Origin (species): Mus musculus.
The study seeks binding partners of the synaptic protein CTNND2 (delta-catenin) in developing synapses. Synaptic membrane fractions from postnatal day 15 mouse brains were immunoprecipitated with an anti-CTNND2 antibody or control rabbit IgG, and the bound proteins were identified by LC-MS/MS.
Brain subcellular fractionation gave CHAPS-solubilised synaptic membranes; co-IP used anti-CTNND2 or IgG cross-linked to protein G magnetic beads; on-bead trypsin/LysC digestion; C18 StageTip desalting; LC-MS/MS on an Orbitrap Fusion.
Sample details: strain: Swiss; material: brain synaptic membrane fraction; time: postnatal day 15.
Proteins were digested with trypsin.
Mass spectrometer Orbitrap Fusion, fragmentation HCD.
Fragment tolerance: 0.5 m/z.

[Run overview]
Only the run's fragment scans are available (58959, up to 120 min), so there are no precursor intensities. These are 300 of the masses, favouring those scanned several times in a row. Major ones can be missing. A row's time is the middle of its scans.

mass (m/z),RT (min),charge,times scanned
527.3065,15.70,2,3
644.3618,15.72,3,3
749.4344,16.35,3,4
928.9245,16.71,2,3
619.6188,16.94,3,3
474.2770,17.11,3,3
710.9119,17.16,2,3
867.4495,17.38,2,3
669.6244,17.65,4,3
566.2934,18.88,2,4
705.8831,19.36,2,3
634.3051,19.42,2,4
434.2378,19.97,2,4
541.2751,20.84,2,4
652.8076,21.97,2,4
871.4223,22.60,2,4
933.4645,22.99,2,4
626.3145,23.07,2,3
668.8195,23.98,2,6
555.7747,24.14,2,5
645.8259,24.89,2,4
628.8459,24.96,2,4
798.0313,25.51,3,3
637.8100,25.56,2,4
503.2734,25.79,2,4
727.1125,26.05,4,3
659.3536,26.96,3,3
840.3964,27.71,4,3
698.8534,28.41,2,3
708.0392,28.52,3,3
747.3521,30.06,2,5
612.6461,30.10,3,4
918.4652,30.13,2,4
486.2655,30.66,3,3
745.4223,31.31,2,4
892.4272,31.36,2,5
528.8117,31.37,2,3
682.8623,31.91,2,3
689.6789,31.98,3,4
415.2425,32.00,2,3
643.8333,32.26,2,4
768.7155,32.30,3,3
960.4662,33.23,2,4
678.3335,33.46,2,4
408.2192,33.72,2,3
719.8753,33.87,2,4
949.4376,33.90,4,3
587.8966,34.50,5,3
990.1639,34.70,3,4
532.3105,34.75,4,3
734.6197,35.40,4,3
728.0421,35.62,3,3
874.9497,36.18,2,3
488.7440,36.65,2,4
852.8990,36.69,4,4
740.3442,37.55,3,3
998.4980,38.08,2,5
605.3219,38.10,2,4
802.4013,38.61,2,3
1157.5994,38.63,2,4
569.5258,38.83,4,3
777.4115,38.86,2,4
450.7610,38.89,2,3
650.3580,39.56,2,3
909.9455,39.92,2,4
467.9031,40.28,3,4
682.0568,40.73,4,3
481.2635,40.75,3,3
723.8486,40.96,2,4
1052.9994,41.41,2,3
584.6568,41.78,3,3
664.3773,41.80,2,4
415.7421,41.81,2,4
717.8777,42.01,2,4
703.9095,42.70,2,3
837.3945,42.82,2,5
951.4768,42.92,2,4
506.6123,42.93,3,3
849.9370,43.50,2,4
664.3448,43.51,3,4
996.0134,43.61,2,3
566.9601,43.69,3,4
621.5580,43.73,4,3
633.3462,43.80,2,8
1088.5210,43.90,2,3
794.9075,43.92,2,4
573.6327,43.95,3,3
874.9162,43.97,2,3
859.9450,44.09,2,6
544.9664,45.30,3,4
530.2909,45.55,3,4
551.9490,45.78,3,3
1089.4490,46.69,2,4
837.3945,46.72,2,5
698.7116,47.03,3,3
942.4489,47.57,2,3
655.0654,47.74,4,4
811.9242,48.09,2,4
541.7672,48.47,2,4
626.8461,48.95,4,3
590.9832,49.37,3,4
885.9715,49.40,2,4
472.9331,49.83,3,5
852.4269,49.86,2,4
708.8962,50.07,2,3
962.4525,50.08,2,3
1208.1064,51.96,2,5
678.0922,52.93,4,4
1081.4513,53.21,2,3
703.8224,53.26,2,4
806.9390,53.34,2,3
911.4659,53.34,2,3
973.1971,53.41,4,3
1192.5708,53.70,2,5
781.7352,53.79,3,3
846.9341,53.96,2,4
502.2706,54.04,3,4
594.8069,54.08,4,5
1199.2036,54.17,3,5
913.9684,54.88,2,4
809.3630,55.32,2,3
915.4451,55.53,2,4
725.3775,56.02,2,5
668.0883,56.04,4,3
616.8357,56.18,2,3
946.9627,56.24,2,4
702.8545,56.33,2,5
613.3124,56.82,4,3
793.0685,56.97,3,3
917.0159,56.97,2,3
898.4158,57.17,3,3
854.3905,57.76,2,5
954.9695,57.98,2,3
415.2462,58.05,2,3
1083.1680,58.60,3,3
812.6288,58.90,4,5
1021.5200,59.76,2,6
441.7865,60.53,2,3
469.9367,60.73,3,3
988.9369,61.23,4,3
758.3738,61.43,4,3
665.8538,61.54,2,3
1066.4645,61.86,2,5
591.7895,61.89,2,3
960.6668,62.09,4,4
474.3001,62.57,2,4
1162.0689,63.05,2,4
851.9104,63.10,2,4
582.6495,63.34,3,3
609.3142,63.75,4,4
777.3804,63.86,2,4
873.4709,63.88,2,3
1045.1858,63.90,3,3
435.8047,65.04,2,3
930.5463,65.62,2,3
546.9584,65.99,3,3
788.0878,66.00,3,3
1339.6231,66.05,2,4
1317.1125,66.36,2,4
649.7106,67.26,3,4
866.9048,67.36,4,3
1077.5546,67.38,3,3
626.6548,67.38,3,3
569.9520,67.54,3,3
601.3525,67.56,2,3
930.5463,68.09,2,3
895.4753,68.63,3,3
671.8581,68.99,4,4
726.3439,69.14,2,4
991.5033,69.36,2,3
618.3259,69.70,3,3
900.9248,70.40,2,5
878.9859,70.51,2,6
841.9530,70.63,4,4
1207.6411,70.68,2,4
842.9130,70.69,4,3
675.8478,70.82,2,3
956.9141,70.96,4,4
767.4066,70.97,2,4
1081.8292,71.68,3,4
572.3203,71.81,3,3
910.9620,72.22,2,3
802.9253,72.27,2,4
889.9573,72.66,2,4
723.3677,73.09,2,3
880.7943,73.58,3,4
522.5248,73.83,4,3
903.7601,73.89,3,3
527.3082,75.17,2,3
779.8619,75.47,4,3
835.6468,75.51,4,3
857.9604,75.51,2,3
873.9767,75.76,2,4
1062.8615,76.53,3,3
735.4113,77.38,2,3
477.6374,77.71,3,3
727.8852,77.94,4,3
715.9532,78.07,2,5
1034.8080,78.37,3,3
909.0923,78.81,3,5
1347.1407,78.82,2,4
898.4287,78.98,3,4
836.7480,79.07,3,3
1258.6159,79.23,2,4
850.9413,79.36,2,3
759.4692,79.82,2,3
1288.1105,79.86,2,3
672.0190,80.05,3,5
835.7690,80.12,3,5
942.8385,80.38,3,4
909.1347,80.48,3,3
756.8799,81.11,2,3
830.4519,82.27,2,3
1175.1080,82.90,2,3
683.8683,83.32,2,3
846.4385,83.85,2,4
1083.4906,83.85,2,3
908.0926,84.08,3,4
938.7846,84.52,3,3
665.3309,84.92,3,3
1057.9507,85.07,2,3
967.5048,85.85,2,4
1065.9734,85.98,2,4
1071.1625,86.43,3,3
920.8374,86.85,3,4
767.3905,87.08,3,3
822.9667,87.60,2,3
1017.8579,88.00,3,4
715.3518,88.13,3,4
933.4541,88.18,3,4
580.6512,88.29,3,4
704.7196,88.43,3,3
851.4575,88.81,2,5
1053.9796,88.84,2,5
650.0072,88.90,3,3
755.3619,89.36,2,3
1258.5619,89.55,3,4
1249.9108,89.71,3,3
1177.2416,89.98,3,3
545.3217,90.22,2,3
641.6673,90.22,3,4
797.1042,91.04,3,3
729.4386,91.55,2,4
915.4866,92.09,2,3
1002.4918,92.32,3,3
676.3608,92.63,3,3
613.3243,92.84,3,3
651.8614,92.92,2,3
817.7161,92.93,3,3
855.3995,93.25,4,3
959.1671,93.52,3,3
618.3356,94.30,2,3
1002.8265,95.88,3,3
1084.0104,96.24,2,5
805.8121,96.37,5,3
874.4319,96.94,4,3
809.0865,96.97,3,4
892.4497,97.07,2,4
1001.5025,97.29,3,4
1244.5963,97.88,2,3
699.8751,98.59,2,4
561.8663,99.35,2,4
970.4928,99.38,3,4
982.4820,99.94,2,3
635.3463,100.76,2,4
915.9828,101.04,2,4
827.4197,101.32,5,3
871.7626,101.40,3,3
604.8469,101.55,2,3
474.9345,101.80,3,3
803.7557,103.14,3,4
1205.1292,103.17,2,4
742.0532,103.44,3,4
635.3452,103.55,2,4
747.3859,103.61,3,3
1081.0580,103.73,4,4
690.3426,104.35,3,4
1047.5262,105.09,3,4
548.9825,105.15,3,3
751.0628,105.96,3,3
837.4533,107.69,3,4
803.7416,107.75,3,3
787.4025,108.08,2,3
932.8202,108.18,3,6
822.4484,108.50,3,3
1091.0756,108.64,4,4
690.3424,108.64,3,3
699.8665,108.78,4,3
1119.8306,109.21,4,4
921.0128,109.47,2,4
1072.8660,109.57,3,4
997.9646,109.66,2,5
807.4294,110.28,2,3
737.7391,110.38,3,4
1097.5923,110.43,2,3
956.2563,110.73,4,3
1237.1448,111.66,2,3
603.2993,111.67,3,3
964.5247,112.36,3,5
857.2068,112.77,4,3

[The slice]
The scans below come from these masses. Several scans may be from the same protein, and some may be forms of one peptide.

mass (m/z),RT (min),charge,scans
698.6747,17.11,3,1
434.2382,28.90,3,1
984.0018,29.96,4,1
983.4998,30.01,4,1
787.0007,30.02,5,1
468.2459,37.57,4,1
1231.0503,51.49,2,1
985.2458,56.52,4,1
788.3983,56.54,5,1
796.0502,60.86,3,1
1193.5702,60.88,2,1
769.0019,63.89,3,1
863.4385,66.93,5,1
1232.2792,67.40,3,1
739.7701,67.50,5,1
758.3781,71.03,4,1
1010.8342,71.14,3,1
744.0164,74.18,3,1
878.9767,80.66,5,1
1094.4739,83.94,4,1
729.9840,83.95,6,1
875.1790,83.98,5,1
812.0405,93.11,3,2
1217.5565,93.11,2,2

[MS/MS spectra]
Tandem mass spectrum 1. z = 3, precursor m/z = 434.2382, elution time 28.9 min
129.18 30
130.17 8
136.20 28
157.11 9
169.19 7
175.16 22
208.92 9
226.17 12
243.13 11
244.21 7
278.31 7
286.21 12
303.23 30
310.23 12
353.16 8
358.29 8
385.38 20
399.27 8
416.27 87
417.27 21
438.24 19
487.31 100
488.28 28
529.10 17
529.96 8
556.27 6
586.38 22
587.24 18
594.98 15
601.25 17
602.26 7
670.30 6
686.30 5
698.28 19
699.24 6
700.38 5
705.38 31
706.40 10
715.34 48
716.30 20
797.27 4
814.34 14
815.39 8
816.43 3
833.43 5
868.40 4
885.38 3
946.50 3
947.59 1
Annotation:
y1 +R	175.16
y2 +Q	303.23
y3 +L	416.27
y3^2	208.92
y4 +A	487.31
y5 +V	586.38
b2 +KP	226.17
b4 +PD	438.24
b5 +Y	601.25
b6 +N	715.34
b6^2	358.29
b7 +V	814.34
b8 +A	885.38
y1-H2O	157.11
y2-NH3	286.21
b6-NH3	698.28
b8-NH3	868.40
imm. Y	136.20
y3 M+1	417.27
y4 M+1	488.28
b5 M+1	602.26
b6-NH3 M+1	699.24
b6 M+1	716.30
b7 M+1	815.39
Interpretation: KPPDYNVALQR
Assignment confidence: 99%
From: Rap guanine nucleotide exchange factor 2 (Rapgef2, Q8CHG7)

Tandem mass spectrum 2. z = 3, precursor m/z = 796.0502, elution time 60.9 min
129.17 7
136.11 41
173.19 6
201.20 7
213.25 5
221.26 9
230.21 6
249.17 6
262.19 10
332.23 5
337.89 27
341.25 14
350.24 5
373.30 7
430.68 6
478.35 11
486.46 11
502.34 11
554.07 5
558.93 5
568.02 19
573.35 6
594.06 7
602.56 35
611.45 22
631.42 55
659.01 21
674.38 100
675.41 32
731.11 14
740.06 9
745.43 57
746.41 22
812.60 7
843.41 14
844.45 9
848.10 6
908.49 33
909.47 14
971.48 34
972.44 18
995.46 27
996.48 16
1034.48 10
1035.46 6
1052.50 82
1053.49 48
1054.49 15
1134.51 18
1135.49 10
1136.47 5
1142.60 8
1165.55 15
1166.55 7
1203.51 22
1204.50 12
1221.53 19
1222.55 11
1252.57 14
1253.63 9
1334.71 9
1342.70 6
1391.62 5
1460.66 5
Annotation:
y2 +SR	262.19
y4 +SE	478.35
y6 +PV	674.38
y6^2	337.89
y7 +A	745.43
y8 +Y	908.49
y9 +S	995.46
y10 +G	1052.50
y11 +L	1165.55
y12 +S	1252.57
b4	502.34
b5 +E	631.42
b7 +PD	843.41
b8 +Q	971.48
b8^2	486.46
b9 +Y	1134.51
b9^2	568.02
b10 +S	1221.53
b10^2	611.45
b11 +L	1334.71
b12 +G	1391.62
b13^2 +S	740.06
y10-H2O	1034.48
b10-H2O	1203.51
b10-H2O^2	602.56
b11-H2O^2	659.01
b13-H2O	1460.66
b13-H2O^2	731.11
b14-H2O^2	812.60
b15-H2O^2	848.10
a1	129.17
a2	230.21
imm. Y	136.11
y6 M+1	675.41
y7 M+1	746.41
b7 M+1	844.45
y8 M+1	909.47
b8 M+1	972.44
y9 M+1	996.48
y10 M+1	1053.49
b9 M+1	1135.49
y11 M+1	1166.55
b10-H2O M+1	1204.50
b10 M+1	1222.55
y12 M+1	1253.63
Interpretation: RTLMEPDQYSLGSYAPVSESR
Assignment confidence: 99%
From: Rap guanine nucleotide exchange factor 2 (Rapgef2, Q8CHG7)

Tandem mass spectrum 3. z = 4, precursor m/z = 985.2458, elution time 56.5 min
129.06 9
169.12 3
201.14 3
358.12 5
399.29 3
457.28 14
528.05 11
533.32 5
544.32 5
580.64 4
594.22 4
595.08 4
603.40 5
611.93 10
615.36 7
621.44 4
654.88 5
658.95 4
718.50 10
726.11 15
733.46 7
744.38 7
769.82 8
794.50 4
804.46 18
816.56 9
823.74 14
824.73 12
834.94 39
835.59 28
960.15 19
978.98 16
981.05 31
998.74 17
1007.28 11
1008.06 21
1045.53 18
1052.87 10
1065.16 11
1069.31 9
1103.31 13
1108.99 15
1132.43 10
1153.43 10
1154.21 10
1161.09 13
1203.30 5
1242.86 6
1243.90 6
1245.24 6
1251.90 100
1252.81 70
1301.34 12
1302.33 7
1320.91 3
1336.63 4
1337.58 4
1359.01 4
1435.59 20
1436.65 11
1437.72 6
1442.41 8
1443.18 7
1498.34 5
Annotation:
y5	533.32
y7 +VT	733.46
y8 +A	804.46
y10^2 +HI	528.05
y12^2 +PA	611.93
y14^2 +PM	726.11
y20^2	1052.87
y21^2 +T	1103.31
y22^2 +T	1153.43
y22^3	769.82
y23^2 +V	1203.30
y24^2 +P	1251.90
y24^3	834.94
y25^2 +V	1301.34
y29^3	998.74
y34^3	1161.09
b4	358.12
b5 +V	457.28
b6 +S	544.32
b7 +A	615.36
b8 +E	744.38
b13^2	603.40
b14 +M	1336.63
b15 +V	1435.59
b15^2	718.50
b17^2 +PV	816.56
b29^2	1442.41
b31^3 +HI	1045.53
b32^3 +A	1069.31
y1-H2O	129.06
y19-H2O^2	978.98
y24-H2O^2	1242.86
b14 M+1	1337.58
b15 M+1	1436.65
Interpretation: GGKDVSAEAESSSMVPVTTEEAKPVPMPAHIAVTPSTTK picked at isotope +1
Assignment confidence: 99%
From: Rap guanine nucleotide exchange factor 2 (Rapgef2, Q8CHG7)

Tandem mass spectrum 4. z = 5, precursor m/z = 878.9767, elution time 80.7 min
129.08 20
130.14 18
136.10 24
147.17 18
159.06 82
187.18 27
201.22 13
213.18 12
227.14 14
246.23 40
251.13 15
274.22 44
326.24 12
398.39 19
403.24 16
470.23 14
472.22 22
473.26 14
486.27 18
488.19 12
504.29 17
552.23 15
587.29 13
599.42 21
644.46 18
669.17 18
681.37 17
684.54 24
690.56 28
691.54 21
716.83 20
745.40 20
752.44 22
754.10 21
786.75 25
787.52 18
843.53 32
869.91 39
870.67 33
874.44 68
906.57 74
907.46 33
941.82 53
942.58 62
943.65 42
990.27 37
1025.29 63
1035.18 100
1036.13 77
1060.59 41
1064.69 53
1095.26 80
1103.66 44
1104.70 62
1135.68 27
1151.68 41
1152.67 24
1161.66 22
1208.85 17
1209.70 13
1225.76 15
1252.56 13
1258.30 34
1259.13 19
Annotation:
y1 +K	147.17
y4 +HST	472.22
y5 +D	587.29
y16^2	906.57
y17^2 +A	941.82
y18^2 +W	1035.18
y33^3	1225.76
y34^3 +P	1258.30
b2 +SW	274.22
b3 +E	403.24
b4 +T	504.29
b18^2	1025.29
b19^2 +A	1060.59
y1-H2O	129.08
y21-H2O^2	1161.66
b4-H2O	486.27
b5-H2O	599.42
a2	246.23
b21-H2O^2 or y31-H2O^3	1151.68
imm. Y	136.10
imm. W	159.06
Interpretation: SWETLPFGHTHFDYSGDAASIWASGGHMDQMM[Oxidation]FSDHSTK picked at isotope +3
Assignment confidence: 40%
Could also be: SWETLPFGHTHFDYSGDAASIWASGGHMDQM[Oxidation]MFSDHSTK picked at isotope +3 (30%); SWETLPFGHTHFDYSGDAASIWASGGHM[Oxidation]DQMMFSDHSTK picked at isotope +3 (15%); SWETLPFGHTHFDYSGDAASIWASGGHM[Oxidation]DQ[Deamidated]MMFSDHSTK picked at isotope +2 (5%)
From: Rap guanine nucleotide exchange factor 2 (Rapgef2, Q8CHG7)

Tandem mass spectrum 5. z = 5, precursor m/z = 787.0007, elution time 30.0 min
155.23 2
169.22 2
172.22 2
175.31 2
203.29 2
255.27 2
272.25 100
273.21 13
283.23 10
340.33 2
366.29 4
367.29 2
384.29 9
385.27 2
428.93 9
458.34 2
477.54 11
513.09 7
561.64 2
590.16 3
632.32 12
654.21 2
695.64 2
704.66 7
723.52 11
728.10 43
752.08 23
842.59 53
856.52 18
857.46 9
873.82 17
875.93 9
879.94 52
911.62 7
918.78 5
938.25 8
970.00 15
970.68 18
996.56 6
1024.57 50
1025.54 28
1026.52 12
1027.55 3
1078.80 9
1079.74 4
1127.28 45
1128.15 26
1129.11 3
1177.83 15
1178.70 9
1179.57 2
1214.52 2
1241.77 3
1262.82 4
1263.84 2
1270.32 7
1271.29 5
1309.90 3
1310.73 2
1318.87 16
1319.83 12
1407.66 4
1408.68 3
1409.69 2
Annotation:
y1 +R	175.31
y2 +P	272.25
y23^2	1214.52
y24^2 +P	1262.82
y24^3	842.59
y25^3 +T	875.93
y26^3 +Q	918.78
y28^3 +PG	970.00
b8	856.52
b8^2	428.93
b9^2 +P	477.54
b10 +A	1024.57
b10^2	513.09
b11^2 +P	561.64
b12^2 +G	590.16
b14 +QT	1407.66
b29^3	970.68
y2-NH3	255.27
a2	203.29
a10	996.56
b8 M+1	857.46
b10 M+1	1025.54
b14 M+1	1408.68
Interpretation: MVARPTEAPAPGQTPPAAAASRPGSKPQWHKPSDADPR
Assignment confidence: 90%
From: Rap guanine nucleotide exchange factor 2 (Rapgef2, Q8CHG7)

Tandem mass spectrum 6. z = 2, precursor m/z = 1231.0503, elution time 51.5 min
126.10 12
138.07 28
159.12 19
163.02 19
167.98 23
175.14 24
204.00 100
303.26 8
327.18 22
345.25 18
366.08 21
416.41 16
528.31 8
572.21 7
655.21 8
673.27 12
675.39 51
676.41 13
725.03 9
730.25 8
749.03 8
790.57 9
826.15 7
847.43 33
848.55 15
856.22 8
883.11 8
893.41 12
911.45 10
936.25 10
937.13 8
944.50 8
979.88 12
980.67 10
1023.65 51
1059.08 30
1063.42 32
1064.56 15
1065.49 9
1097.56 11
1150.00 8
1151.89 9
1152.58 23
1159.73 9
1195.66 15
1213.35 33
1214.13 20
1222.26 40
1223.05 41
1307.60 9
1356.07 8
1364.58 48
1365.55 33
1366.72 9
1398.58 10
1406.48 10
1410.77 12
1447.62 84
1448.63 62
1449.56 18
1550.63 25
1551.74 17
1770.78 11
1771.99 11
Annotation:
y1 +R	175.14
y2 +K	303.26
y3 +I	416.41
y6 +TGT	675.39
y7 +D	790.57
y8 +G	847.43
y10 +SE	1063.42
y12 +ED	1307.60
y13 +G	1364.58
y14 +W	1550.63
y16 +GY	1770.78
y17^2 +T	936.25
y18^2 +S	979.88
y19^2 +S	1023.65
y20^2 +A	1059.08
y21^2 +W	1151.89
y22^2 +S	1195.66
b3 +ASW	345.25
b9	911.45
b10 +W	1097.56
b13 +GED	1398.58
b3-H2O	327.18
b6-H2O	572.21
b7-H2O	673.27
b8-H2O	730.25
b9-H2O	893.41
precursor-H2O^2	1222.26
y6 M+1	676.41
y8 M+1	848.55
y10 M+1	1064.56
y13 M+1	1365.55
y14 M+1	1551.74
Interpretation: ASWASSTGYWGEDSEGDTGTIKR
Assignment confidence: 99%
From: Rap guanine nucleotide exchange factor 2 (Rapgef2, Q8CHG7)

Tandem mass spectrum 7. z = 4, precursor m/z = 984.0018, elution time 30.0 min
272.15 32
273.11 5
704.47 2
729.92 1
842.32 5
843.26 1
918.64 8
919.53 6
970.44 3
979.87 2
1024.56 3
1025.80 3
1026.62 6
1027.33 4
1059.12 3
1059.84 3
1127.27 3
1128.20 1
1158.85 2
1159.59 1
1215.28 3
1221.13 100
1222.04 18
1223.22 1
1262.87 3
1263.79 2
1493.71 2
Annotation:
y2 +PR	272.15
y17^2	979.87
y24^2	1262.87
y24^3	842.32
y26^3 +QT	918.64
b10	1024.56
Interpretation: MVARPTEAPAPGQTPPAAAASRPGSKPQWHKPSDADPR picked at isotope +2
Assignment confidence: 90%
From: Rap guanine nucleotide exchange factor 2 (Rapgef2, Q8CHG7)

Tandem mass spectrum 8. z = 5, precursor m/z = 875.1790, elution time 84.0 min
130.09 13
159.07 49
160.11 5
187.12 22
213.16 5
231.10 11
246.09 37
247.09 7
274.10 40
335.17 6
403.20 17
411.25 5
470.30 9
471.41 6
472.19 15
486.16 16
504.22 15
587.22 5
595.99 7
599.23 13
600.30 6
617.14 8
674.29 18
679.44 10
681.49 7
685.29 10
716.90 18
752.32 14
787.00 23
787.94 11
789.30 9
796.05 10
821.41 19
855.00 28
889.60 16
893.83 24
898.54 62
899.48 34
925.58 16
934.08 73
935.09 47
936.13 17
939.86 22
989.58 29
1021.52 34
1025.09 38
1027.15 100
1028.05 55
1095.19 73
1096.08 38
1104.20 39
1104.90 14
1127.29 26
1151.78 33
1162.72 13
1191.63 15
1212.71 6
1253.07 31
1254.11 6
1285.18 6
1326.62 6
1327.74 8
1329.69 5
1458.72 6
Annotation:
y3 +STK	335.17
y4 +H	472.19
y5 +D	587.22
y6 +S	674.29
y7 +F	821.41
y7^2	411.25
y11	1326.62
y15^2	855.00
y16^2 +S	898.54
y20^2	1127.29
y21^2 +A	1162.72
y25^2	1327.74
y26^3 +Y	939.86
b2 +SW	274.10
b3 +E	403.20
b4 +T	504.22
b5 +L	617.14
b17^2	989.58
b18^2 +A	1025.09
b20^2 +AS	1104.20
y1-NH3	130.09
y2-NH3	231.10
b4-H2O	486.16
b5-H2O	599.23
b20-H2O^2	1095.19
b21-H2O^2	1151.78
a2	246.09
y18^2 or y28^3	1027.15
imm. W	159.07
b5-H2O M+1	600.30
Interpretation: SWETLPFGHTHFDYSGDAASIWASGGHMDQMMFSDHSTK
Assignment confidence: 99%
From: Rap guanine nucleotide exchange factor 2 (Rapgef2, Q8CHG7)

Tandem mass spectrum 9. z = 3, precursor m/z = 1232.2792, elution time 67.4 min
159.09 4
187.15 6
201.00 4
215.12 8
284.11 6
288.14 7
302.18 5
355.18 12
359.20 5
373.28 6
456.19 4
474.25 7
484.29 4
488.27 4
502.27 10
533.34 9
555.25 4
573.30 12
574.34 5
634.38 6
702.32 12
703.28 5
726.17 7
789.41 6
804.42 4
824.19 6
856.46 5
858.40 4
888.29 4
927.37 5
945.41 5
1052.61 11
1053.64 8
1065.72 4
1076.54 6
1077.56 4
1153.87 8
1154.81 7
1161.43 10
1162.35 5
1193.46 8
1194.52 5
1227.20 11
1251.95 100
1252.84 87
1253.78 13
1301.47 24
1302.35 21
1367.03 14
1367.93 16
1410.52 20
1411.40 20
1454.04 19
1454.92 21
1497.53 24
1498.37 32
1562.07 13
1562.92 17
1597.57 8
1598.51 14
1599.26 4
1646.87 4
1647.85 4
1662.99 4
Annotation:
y5	533.34
y6 +T	634.38
y8 +AV	804.42
y14^2	726.17
y16 +PV	1646.87
y16^2	824.19
y20^2	1052.61
y22^2 +TT	1153.87
y24^2 +PV	1251.95
y25^2 +V	1301.47
y26^2 +M	1367.03
y27^2 +S	1410.52
y28^2 +S	1454.04
y29^2 +S	1497.53
y30^2 +E	1562.07
y31^2 +A	1597.57
b2 +DV	215.12
b3 +S	302.18
b4 +A	373.28
b5 +E	502.27
b6 +A	573.30
b7 +E	702.32
b8 +S	789.41
b12	1193.46
b3-H2O	284.11
b4-H2O	355.18
b5-H2O	484.29
b6-H2O	555.25
b9-H2O	858.40
b10-H2O	945.41
b11-H2O	1076.54
a2	187.15
a5	474.25
b6 M+1	574.34
b7 M+1	703.28
b11-H2O M+1	1077.56
b12 M+1	1194.52
y16 M+1	1647.85
Interpretation: DVSAEAESSSMVPVTTEEAKPVPMPAHIAVTPSTTK
Assignment confidence: 99%
From: Rap guanine nucleotide exchange factor 2 (Rapgef2, Q8CHG7)

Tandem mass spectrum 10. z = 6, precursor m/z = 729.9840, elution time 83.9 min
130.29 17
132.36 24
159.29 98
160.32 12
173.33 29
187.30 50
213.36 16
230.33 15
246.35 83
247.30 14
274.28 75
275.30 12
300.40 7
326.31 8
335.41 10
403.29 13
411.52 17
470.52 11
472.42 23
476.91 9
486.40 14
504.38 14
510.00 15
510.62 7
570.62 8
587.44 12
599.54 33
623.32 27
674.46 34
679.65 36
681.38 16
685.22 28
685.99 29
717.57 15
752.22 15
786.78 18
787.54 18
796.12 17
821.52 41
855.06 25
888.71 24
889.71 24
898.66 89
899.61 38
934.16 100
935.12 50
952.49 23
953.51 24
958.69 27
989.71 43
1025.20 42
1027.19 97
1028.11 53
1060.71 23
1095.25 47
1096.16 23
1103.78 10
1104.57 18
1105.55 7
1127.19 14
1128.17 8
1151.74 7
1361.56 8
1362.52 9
Annotation:
y3 +STK	335.41
y4 +H	472.42
y5 +D	587.44
y6 +S	674.46
y7 +F	821.52
y7^2	411.52
y8 +M	952.49
y8^2	476.91
y15^2	855.06
y16^2 +S	898.66
y20^2	1127.19
b2 +SW	274.28
b3 +E	403.29
b4 +T	504.38
b17^2	989.71
b18^2 +A	1025.20
b19^2 +A	1060.71
b25^2	1361.56
y1-NH3	130.29
y2-H2O	230.33
b4-H2O	486.40
b20-H2O^2	1095.25
b21-H2O^2	1151.74
a2	246.35
y18^2 or y28^3	1027.19
imm. W	159.29
Interpretation: SWETLPFGHTHFDYSGDAASIWASGGHMDQMMFSDHSTK picked at isotope +3
Assignment confidence: 98%
From: Rap guanine nucleotide exchange factor 2 (Rapgef2, Q8CHG7)

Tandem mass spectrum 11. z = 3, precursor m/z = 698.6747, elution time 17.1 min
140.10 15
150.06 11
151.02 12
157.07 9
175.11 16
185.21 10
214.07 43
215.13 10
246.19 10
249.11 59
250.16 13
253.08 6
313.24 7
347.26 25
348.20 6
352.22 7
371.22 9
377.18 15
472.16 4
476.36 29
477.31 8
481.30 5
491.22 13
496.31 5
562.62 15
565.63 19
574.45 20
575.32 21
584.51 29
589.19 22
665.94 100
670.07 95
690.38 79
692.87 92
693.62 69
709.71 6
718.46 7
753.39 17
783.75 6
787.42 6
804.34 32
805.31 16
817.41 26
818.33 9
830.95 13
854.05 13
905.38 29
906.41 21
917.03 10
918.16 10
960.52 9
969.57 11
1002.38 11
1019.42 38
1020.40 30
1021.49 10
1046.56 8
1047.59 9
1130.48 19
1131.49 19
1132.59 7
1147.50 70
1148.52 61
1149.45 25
Annotation:
y1 +R	175.11
y6	718.46
y12^2	709.71
y14^2 +QN	830.95
b6	804.34
b12^2	753.39
b13^2 +Q	817.41
b15^2 +AQ	917.03
b16^2 +S	960.52
y1-H2O	157.07
b6-NH3	787.42
y5 or b9^2	589.19
y9 or b8	1047.59
precursor-H2O^3	692.87
b6 M+1	805.31
Interpretation: YNRQNQSRESLEQAQSR
Assignment confidence: 99%
From: Rap guanine nucleotide exchange factor 2 (Rapgef2, Q8CHG7)

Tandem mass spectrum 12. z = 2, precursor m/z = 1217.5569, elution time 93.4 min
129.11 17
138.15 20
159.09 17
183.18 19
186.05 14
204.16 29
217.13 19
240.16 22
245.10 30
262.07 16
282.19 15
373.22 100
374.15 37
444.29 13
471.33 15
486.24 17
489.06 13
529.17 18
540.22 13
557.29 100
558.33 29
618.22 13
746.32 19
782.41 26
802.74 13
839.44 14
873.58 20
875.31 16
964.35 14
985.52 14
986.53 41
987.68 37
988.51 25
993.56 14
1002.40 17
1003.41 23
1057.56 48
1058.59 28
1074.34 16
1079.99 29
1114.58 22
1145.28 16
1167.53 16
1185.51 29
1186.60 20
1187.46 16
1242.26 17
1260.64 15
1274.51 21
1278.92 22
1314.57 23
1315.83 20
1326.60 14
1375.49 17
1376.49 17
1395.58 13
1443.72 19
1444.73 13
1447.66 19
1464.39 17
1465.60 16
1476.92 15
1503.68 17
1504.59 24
Annotation:
b3 +LAP	282.19
b5 +FQ	557.29
b7 +PQ	782.41
b8 +G	839.44
b9 +F	986.53
b10 +A	1057.56
b11 +G	1114.58
b12 +A	1185.51
b13 +E	1314.57
b14 +E	1443.72
y5-NH3	486.24
b5-NH3	540.22
b12-H2O	1167.53
b5 M+1	558.33
b10 M+1	1058.59
b12 M+1	1186.60
b14 M+1	1444.73
Interpretation: LAPFQPQGFAGAEEDEDEQVSAV
Assignment confidence: 90%
From: Rap guanine nucleotide exchange factor 2 (Rapgef2, Q8CHG7)

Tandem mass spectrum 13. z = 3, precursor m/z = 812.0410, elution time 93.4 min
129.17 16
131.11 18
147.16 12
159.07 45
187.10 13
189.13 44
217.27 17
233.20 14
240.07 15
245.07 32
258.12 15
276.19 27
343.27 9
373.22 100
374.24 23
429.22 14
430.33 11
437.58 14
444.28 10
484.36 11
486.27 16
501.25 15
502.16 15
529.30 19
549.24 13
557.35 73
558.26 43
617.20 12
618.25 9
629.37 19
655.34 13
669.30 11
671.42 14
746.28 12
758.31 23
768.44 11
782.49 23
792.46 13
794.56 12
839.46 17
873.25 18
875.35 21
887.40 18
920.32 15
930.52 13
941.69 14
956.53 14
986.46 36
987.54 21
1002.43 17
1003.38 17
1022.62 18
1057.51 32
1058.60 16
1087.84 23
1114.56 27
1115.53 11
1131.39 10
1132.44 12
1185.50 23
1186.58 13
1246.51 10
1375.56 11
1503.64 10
Same neutral mass as scan 12, at another charge and at about the same time. Recurring here: that scan's b5, b7, b8, b9, b10, b11 and b12.
Annotation:
y2 +AV	189.13
y3 +S	276.19
b4	429.22
b5 +Q	557.35
b7 +PQ	782.49
b8 +G	839.46
b9 +F	986.46
b10 +A	1057.51
b11 +G	1114.56
b12 +A	1185.50
y3-H2O	258.12
y5-NH3	486.27
a5 or b10^2	529.30
b9 M+1	987.54
b10 M+1	1058.60
b11 M+1	1115.53
b12 M+1	1186.58
Interpretation: LAPFQPQGFAGAEEDEDEQVSAV
Assignment confidence: 90%
From: Rap guanine nucleotide exchange factor 2 (Rapgef2, Q8CHG7)

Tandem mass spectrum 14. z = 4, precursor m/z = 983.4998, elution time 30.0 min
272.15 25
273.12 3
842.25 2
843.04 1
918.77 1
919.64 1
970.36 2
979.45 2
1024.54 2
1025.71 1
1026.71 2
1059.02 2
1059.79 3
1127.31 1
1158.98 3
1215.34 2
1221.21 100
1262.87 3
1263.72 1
Same neutral mass as scan 5, at another charge and at about the same time. Shared peaks include that scan's b10, y2, y24^2 and y24^3.
Annotation:
y2 +PR	272.15
y24^2	1262.87
y24^3	842.25
b10	1024.54
Interpretation: MVARPTEAPAPGQTPPAAAASRPGSKPQWHKPSDADPR
Assignment confidence: 60%
Could also be: anything else (40%)
From: Rap guanine nucleotide exchange factor 2 (Rapgef2, Q8CHG7), if the peptide is right

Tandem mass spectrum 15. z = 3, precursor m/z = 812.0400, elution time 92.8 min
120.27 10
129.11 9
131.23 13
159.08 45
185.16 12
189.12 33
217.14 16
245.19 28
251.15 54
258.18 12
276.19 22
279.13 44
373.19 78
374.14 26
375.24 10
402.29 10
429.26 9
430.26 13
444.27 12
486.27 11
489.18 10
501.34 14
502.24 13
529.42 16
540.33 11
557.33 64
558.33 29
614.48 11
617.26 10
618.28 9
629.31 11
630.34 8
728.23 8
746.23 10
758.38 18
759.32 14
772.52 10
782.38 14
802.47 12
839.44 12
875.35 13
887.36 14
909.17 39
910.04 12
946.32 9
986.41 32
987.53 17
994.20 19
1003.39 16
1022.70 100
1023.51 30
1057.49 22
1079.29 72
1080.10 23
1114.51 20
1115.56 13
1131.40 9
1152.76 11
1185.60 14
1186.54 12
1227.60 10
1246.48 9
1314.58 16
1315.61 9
Same neutral mass as scan 12, at another charge. The peaks in common include that scan's b5, b7, b8, b9, b10, b11, b12 and b13.
Annotation:
y2 +AV	189.12
y3 +S	276.19
b2 +LA	185.16
b4 +PF	429.26
b5 +Q	557.33
b5^2	279.13
b7 +PQ	782.38
b8 +G	839.44
b9 +F	986.41
b10 +A	1057.49
b11 +G	1114.51
b12 +A	1185.60
b13 +E	1314.58
b5-NH3	540.33
b5 M+1	558.33
b9 M+1	987.53
b11 M+1	1115.56
b12 M+1	1186.54
b13 M+1	1315.61
Interpretation: LAPFQPQGFAGAEEDEDEQVSAV
Assignment confidence: 99%
From: Rap guanine nucleotide exchange factor 2 (Rapgef2, Q8CHG7)

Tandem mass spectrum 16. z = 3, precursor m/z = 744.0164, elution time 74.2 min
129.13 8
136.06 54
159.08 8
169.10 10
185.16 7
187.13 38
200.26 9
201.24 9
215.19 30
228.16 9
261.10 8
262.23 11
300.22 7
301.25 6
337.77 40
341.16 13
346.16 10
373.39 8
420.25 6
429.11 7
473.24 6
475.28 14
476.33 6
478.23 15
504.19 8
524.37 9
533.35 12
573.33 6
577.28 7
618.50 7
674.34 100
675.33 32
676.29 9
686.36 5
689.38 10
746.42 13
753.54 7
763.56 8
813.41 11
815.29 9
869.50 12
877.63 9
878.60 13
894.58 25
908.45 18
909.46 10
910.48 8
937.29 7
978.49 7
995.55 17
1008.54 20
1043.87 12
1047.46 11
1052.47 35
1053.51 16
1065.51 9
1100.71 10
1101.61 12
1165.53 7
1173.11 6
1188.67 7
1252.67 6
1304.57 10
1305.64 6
Compared with scan 2, this peptide measures about 156.10 Da lighter. Shared peaks include that scan's y4, y6, y6^2, y8, y9, y10, y11 and y12. Shifted by that mass, divided by the ion's charge: scan 2's b4 to 346.16 (b3 here), b5 to 475.28 (b4 here), b8 to 815.29 (b7 here), b10 to 1065.51 (b9 here), b10^2 to 533.35 (b9^2 here).
Annotation:
y2 +SR	262.23
y4 +SE	478.23
y5 +V	577.28
y6 +P	674.34
y6^2	337.77
y8 +YA	908.45
y9 +S	995.55
y10 +G	1052.47
y11 +L	1165.53
y12 +S	1252.67
y16^2	878.60
y18^2 +ME	1008.54
b2 +TL	215.19
b3 +M	346.16
b4 +E	475.28
b7 +PDQ	815.29
b9 +YS	1065.51
b9^2	533.35
y14-H2O^2	763.56
y16-H2O^2	869.50
b9-H2O	1047.46
b12-H2O	1304.57
a2	187.13
imm. Y	136.06
b4 M+1	476.33
y6 M+1	675.33
y8 M+1	909.46
y10 M+1	1053.51
Interpretation: TLMEPDQYSLGSYAPVSESR
Assignment confidence: 99%
From: Rap guanine nucleotide exchange factor 2 (Rapgef2, Q8CHG7)

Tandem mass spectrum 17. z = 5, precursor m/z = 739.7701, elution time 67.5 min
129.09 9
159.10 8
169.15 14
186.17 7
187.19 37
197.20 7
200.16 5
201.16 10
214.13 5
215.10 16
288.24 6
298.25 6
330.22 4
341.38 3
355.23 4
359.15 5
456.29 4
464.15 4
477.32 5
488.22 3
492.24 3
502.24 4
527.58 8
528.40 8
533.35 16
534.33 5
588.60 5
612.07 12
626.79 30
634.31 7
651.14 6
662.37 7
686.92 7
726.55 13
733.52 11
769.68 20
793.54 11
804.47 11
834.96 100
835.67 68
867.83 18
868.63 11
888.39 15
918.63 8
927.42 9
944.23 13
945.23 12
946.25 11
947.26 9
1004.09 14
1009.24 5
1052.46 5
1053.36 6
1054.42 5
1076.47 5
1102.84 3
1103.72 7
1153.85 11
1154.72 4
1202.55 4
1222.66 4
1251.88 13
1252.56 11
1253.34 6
The same neutral mass as scan 9, at another charge and at about the same time. Shared peaks include that scan's b2, b5, y5, y6, y8, y20^2, y22^2 and y24^2.
Annotation:
y5	533.35
y6 +T	634.31
y7 +V	733.52
y8 +A	804.47
y12	1222.66
y12^2	612.07
y17^2	888.39
y20^2 +EEA	1052.46
y22^2 +TT	1153.85
y22^3	769.68
y24^2 +PV	1251.88
y24^3	834.96
y25^3 +V	867.83
b2 +DV	215.10
b5 +SAE	502.24
y1-H2O	129.09
b2-H2O	197.20
b4-H2O	355.23
b11-H2O	1076.47
a2	187.19
y5 M+1	534.33
Interpretation: DVSAEAESSSMVPVTTEEAKPVPMPAHIAVTPSTTK
Assignment confidence: 90%
From: Rap guanine nucleotide exchange factor 2 (Rapgef2, Q8CHG7)

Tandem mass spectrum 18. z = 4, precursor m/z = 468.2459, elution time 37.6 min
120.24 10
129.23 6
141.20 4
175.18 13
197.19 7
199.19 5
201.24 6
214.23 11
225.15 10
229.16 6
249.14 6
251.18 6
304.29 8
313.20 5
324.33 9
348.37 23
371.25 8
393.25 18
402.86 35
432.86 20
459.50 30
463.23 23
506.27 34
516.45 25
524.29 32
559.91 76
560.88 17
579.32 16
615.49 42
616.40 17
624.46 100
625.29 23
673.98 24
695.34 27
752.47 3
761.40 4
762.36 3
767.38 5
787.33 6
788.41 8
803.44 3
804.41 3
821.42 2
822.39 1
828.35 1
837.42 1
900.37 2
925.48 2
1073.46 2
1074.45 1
Annotation:
y1 +R	175.18
y2 +E	304.29
y7	804.41
y7^2	402.86
y8^2 +L	459.50
y9^2 +N	516.45
y10^2 +S	559.91
y11^2 +E	624.46
y12^2 +V	673.98
b2 +HS	225.15
b3 +V	324.33
b5 +SI	524.29
b7 +VE	752.47
y11-H2O^2	615.49
b4-H2O	393.25
b5-H2O	506.27
a2	197.19
Interpretation: HSVSIVESNLGVGRMER
Assignment confidence: 99%
From: Rap guanine nucleotide exchange factor 2 (Rapgef2, Q8CHG7)

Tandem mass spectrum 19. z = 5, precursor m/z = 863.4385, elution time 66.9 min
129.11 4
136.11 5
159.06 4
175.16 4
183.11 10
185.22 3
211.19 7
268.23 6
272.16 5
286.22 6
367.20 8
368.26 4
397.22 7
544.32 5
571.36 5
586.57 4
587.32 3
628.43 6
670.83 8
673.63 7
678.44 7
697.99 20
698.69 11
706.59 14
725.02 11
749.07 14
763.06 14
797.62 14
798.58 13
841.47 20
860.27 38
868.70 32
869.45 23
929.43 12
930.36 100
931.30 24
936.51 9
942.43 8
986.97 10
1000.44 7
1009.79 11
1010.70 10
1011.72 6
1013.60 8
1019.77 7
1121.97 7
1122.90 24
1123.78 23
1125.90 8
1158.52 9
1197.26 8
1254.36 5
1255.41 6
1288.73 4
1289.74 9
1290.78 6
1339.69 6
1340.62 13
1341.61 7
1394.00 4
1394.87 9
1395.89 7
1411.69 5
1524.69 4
Annotation:
y1 +R	175.16
y10^2	587.32
y21^2	1197.26
y25^3	930.36
y31^3	1125.90
y32^3 +P	1158.52
b7	841.47
b11^2	628.43
b13 +VG	1411.69
b13^2	706.59
b14 +I	1524.69
b14^2	763.06
b26^3	929.43
y2-NH3	286.22
Interpretation: YREPPPTPPGYVGIPIADFPEGPCHPARKPPDYN[Deamidated]VALQR
Assignment confidence: 55%
Could also be: YREPPPTPPGYVGIPIADFPEGPCHPARKPPDYNVALQR[Deamidated] (10%); YREPPPTPPGYVGIPIADFPEGPCHPARKPPDYNVALQ[Deamidated]R (10%); YREPPPTPPGYVGIPIADFPEGPCHPAR[Deamidated]KPPDYNVALQR (5%); anything else (20%)
From: Rap guanine nucleotide exchange factor 2 (Rapgef2, Q8CHG7), if the peptide is right

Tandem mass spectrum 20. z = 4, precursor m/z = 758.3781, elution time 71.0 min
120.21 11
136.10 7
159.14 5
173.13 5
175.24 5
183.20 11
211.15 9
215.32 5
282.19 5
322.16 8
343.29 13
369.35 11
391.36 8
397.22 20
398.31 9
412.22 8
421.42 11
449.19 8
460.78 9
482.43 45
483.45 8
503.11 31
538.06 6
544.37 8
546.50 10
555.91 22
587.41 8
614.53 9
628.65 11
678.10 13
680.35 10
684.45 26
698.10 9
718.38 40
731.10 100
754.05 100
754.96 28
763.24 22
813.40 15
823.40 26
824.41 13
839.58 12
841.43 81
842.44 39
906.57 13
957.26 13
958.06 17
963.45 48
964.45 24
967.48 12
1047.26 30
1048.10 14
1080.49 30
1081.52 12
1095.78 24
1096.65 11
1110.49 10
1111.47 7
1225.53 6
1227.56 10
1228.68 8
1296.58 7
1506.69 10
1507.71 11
Annotation:
y1 +R	175.24
y3 +PA	343.29
y6 +PCH	680.35
y7^2 +G	369.35
y9 +PE	963.45
y9^2	482.43
y10 +F	1110.49
y10^2	555.91
y11 +D	1225.53
y12 +A	1296.58
y14 +PI	1506.69
y14^3	503.11
y20^2	1047.26
y21^2 +P	1095.78
y21^3	731.10
b3 +YRE	449.19
b5^2 +PP	322.16
b7 +PT	841.43
b11^2	628.65
b12^2 +V	678.10
b14^2 +GI	763.24
a7	813.40
a11	1227.56
b7^2 or a3	421.42
b7-H2O or y24-H2O^3	823.40
imm. F	120.21
b7 M+1	842.44
y9 M+1	964.45
y10 M+1	1111.47
Interpretation: YREPPPTPPGYVGIPIADFPEGPCHPAR
Assignment confidence: 99%
From: Rap guanine nucleotide exchange factor 2 (Rapgef2, Q8CHG7)

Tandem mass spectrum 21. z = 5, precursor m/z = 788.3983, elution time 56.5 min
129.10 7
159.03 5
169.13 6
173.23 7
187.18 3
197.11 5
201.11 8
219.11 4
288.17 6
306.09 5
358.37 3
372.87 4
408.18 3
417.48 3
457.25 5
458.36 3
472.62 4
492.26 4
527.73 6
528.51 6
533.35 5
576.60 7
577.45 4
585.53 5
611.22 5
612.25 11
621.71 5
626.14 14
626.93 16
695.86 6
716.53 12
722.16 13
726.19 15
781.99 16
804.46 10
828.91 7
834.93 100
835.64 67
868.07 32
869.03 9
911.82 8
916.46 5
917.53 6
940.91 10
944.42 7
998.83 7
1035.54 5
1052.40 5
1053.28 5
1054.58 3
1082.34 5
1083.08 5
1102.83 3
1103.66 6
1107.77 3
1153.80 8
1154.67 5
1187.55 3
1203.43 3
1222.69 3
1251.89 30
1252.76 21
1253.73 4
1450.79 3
Annotation:
y5	533.35
y8 +AVT	804.46
y10 +HI	1054.58
y12 +PA	1222.69
y14 +PM	1450.79
y22^2	1153.80
y23^2 +V	1203.43
y24^2 +P	1251.89
y24^3	834.93
y25^3 +V	868.07
y26^3 +M	911.82
y27^3 +S	940.91
b5	457.25
b8^2 +SAE	372.87
b9^2 +A	408.18
b10 +E	944.42
y1-H2O	129.10
b13-H2O	1187.55
a10	916.46
y7-NH3 or a8	716.53
y14^2 or b8-H2O	726.19
Interpretation: GGKDVSAEAESSSMVPVTTEEAKPVPMPAHIAVTPSTTK picked at isotope +1
Assignment confidence: 99%
From: Rap guanine nucleotide exchange factor 2 (Rapgef2, Q8CHG7)

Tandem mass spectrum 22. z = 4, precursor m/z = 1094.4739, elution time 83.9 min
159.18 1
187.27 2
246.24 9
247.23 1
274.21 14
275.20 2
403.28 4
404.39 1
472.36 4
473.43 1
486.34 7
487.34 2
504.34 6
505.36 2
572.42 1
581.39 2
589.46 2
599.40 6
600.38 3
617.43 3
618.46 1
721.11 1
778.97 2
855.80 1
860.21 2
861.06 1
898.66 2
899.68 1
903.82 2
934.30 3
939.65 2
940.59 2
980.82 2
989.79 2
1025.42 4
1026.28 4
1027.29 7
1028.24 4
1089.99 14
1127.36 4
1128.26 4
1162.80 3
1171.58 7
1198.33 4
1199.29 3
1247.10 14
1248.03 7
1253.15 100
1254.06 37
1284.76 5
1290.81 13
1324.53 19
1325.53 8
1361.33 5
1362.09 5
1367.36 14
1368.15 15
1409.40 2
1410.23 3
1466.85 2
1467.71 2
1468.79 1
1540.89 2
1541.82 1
Annotation:
y4	472.36
y16^2	898.66
y20^2	1127.36
y21^2 +A	1162.80
y22^2 +A	1198.33
y27^2	1466.85
y32^3	1171.58
y37^3	1367.36
b2 +SW	274.21
b3 +E	403.28
b4 +T	504.34
b5 +L	617.43
b17^2	989.79
b4-H2O	486.34
b5-H2O	599.40
a2	246.24
a5	589.46
imm. W	159.18
b3 M+1	404.39
y4 M+1	473.43
b4-H2O M+1	487.34
b4 M+1	505.36
b5-H2O M+1	600.38
b5 M+1	618.46
Interpretation: SWETLPFGHTHFDYSGDAASIWASGGHMDQMMFSDHSTK picked at isotope +3
Assignment confidence: 90%
Could also be: SWETLPFGHTHFDYSGDAASIWASGGHMDQ[Deamidated]MMFSDHSTK picked at isotope +2 (10%)
From: Rap guanine nucleotide exchange factor 2 (Rapgef2, Q8CHG7)

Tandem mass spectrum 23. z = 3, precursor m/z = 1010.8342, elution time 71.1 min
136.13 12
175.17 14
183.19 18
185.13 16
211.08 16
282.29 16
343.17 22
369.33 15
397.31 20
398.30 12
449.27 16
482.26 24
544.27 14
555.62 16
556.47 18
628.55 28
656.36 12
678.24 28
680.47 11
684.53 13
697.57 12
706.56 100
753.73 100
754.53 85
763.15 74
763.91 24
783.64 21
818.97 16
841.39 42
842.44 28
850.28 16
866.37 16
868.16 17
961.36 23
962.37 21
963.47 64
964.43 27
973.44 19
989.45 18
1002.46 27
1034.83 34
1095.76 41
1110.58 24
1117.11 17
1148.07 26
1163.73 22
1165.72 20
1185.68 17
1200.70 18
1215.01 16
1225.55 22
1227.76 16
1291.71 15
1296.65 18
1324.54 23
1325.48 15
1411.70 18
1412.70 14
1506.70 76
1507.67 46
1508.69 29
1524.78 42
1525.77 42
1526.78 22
Same neutral mass as scan 20, at another charge and at about the same time. Shared peaks include that scan's y7^2, y9, y9^2, y10, y11, y12, y14 and y21^2.
Annotation:
y1 +R	175.17
y3 +PA	343.17
y6 +PCH	680.47
y7^2 +G	369.33
y8 +E	866.37
y9 +P	963.47
y9^2	482.26
y10 +F	1110.58
y11 +D	1225.55
y12 +A	1296.65
y14 +PI	1506.70
y14^2	753.73
y21^2	1095.76
y25^2	1291.71
b3 +YRE	449.27
b7	841.39
b11^2	628.55
b13 +VG	1411.70
b13^2	706.56
b14 +I	1524.78
b14^2	763.15
b16^2 +PI	868.16
b19^2 +ADF	1034.83
b21^2 +PE	1148.07
y19-H2O^2	989.45
y23-H2O^2	1185.68
imm. Y	136.13
b7 M+1	842.44
y9 M+1	964.43
b13 M+1	1412.70
y14 M+1	1507.67
b14 M+1	1525.77
Interpretation: YREPPPTPPGYVGIPIADFPEGPCHPAR
Assignment confidence: 99%
From: Rap guanine nucleotide exchange factor 2 (Rapgef2, Q8CHG7)

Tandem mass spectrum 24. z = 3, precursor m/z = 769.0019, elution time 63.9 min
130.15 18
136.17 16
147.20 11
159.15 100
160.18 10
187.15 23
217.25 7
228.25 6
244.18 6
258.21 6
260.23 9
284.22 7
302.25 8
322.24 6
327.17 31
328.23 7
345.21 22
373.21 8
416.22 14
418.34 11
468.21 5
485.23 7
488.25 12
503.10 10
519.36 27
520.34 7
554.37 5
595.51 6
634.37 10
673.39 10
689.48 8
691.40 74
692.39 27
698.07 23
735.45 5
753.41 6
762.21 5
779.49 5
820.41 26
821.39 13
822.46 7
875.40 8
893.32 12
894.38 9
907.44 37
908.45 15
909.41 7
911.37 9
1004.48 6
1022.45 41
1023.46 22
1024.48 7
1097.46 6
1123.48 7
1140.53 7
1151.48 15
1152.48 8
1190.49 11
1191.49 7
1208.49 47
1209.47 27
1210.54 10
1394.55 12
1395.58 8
Against scan 6, this peptide measures about 156.10 Da lighter. Recurring here: that scan's b3, b9 and b10. Shifted by that mass: scan 6's y2 to 147.20 (y1 here), y3 to 260.23 (y2 here), y6 to 519.36 (y5 here), y7 to 634.37 (y6 here), y8 to 691.40 (y7 here).
Annotation:
y1 +K	147.20
y2 +I	260.23
y4 +GT	418.34
y5 +T	519.36
y6 +D	634.37
y7 +G	691.40
y8 +E	820.41
y9 +S	907.44
y10 +D	1022.45
y11 +E	1151.48
y12 +G	1208.49
y13 +W	1394.55
y13^2	698.07
y14^2 +Y	779.49
b3 +ASW	345.21
b4 +A	416.22
b9	911.37
b10 +W	1097.46
y1-NH3	130.15
y10-H2O	1004.48
b3-H2O	327.17
b5-H2O	485.23
y7-H2O or b7-H2O	673.39
imm. Y	136.17
y5 M+1	520.34
y7 M+1	692.39
y8 M+1	821.39
y9 M+1	908.45
y11 M+1	1152.48
y12 M+1	1209.47
y13 M+1	1395.58
Interpretation: ASWASSTGYWGEDSEGDTGTIK
Assignment confidence: 99%
From: Rap guanine nucleotide exchange factor 2 (Rapgef2, Q8CHG7)

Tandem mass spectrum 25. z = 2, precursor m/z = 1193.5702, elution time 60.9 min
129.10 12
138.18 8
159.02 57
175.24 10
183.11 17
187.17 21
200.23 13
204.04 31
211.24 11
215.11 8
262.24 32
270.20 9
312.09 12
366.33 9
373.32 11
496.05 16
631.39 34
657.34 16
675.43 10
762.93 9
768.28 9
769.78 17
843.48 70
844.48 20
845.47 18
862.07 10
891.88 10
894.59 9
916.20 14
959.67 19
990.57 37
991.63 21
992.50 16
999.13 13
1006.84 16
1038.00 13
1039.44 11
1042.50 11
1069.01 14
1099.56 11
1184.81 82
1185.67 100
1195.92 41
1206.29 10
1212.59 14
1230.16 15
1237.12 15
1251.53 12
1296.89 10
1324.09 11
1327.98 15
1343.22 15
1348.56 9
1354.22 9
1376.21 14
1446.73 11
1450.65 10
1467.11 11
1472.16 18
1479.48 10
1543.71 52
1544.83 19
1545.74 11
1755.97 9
The same neutral mass as scan 2, at another charge and at about the same time. The peaks in common include that scan's b5, b7 and y2.
Annotation:
y1 +R	175.24
y2 +S	262.24
y14	1543.71
y16 +PD	1755.97
b5	631.39
b7 +PD	843.48
y3-H2O	373.32
y6-NH3	657.34
a1	129.10
precursor-H2O^2	1184.81
b7 M+1	844.48
y14 M+1	1544.83
Interpretation: RTLMEPDQYSLGSYAPVSESR
Assignment confidence: 60%
Could also be: anything else (40%)
From: Rap guanine nucleotide exchange factor 2 (Rapgef2, Q8CHG7), if the peptide is right

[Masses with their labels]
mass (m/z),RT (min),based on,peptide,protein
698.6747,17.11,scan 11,YNRQNQSRESLEQAQSR,Rapgef2
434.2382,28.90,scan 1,KPPDYNVALQR,Rapgef2
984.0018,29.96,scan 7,MVARPTEAPAPGQTPPAAAASRPGSKPQWHKPSDADPR picked at isotope +2,Rapgef2
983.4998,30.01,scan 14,MVARPTEAPAPGQTPPAAAASRPGSKPQWHKPSDADPR (uncertain),"Rapgef2, if the peptide is right"
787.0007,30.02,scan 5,MVARPTEAPAPGQTPPAAAASRPGSKPQWHKPSDADPR,Rapgef2
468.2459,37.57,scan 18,HSVSIVESNLGVGRMER,Rapgef2
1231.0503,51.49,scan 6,ASWASSTGYWGEDSEGDTGTIKR,Rapgef2
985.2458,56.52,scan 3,GGKDVSAEAESSSMVPVTTEEAKPVPMPAHIAVTPSTTK picked at isotope +1,Rapgef2
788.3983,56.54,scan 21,GGKDVSAEAESSSMVPVTTEEAKPVPMPAHIAVTPSTTK picked at isotope +1,Rapgef2
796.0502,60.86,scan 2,RTLMEPDQYSLGSYAPVSESR,Rapgef2
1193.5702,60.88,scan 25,RTLMEPDQYSLGSYAPVSESR (uncertain),"Rapgef2, if the peptide is right"
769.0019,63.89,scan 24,ASWASSTGYWGEDSEGDTGTIK,Rapgef2
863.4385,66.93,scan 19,YREPPPTPPGYVGIPIADFPEGPCHPARKPPDYN[Deamidated]VALQR (uncertain),"Rapgef2, if the peptide is right"
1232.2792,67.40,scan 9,DVSAEAESSSMVPVTTEEAKPVPMPAHIAVTPSTTK,Rapgef2
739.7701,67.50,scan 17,DVSAEAESSSMVPVTTEEAKPVPMPAHIAVTPSTTK,Rapgef2
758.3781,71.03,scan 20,YREPPPTPPGYVGIPIADFPEGPCHPAR,Rapgef2
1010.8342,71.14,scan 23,YREPPPTPPGYVGIPIADFPEGPCHPAR,Rapgef2
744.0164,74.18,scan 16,TLMEPDQYSLGSYAPVSESR,Rapgef2
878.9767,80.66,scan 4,SWETLPFGHTHFDYSGDAASIWASGGHMDQMM[Oxidation]FSDHSTK picked at isotope +3 (modification uncertain),Rapgef2
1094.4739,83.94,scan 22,SWETLPFGHTHFDYSGDAASIWASGGHMDQMMFSDHSTK picked at isotope +3,Rapgef2
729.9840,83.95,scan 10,SWETLPFGHTHFDYSGDAASIWASGGHMDQMMFSDHSTK picked at isotope +3,Rapgef2
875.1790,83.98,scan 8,SWETLPFGHTHFDYSGDAASIWASGGHMDQMMFSDHSTK,Rapgef2
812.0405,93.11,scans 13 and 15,LAPFQPQGFAGAEEDEDEQVSAV,Rapgef2
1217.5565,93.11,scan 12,LAPFQPQGFAGAEEDEDEQVSAV,Rapgef2

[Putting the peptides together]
- Scans 1, 2, 3, 4, 5, 6, 7, 8, 9, 10, 11, 12, 13, 15, 16, 17, 18, 20, 21, 22, 23 and 24: 13 peptides of Rap guanine nucleotide exchange factor 2 (Rapgef2, Q8CHG7). These scans cover residues 1174-1211, 1267-1345, 1347-1385, 1395-1433 and 1436-1496 of its 1496 residues. Scans 14, 19 and 25 may belong here too.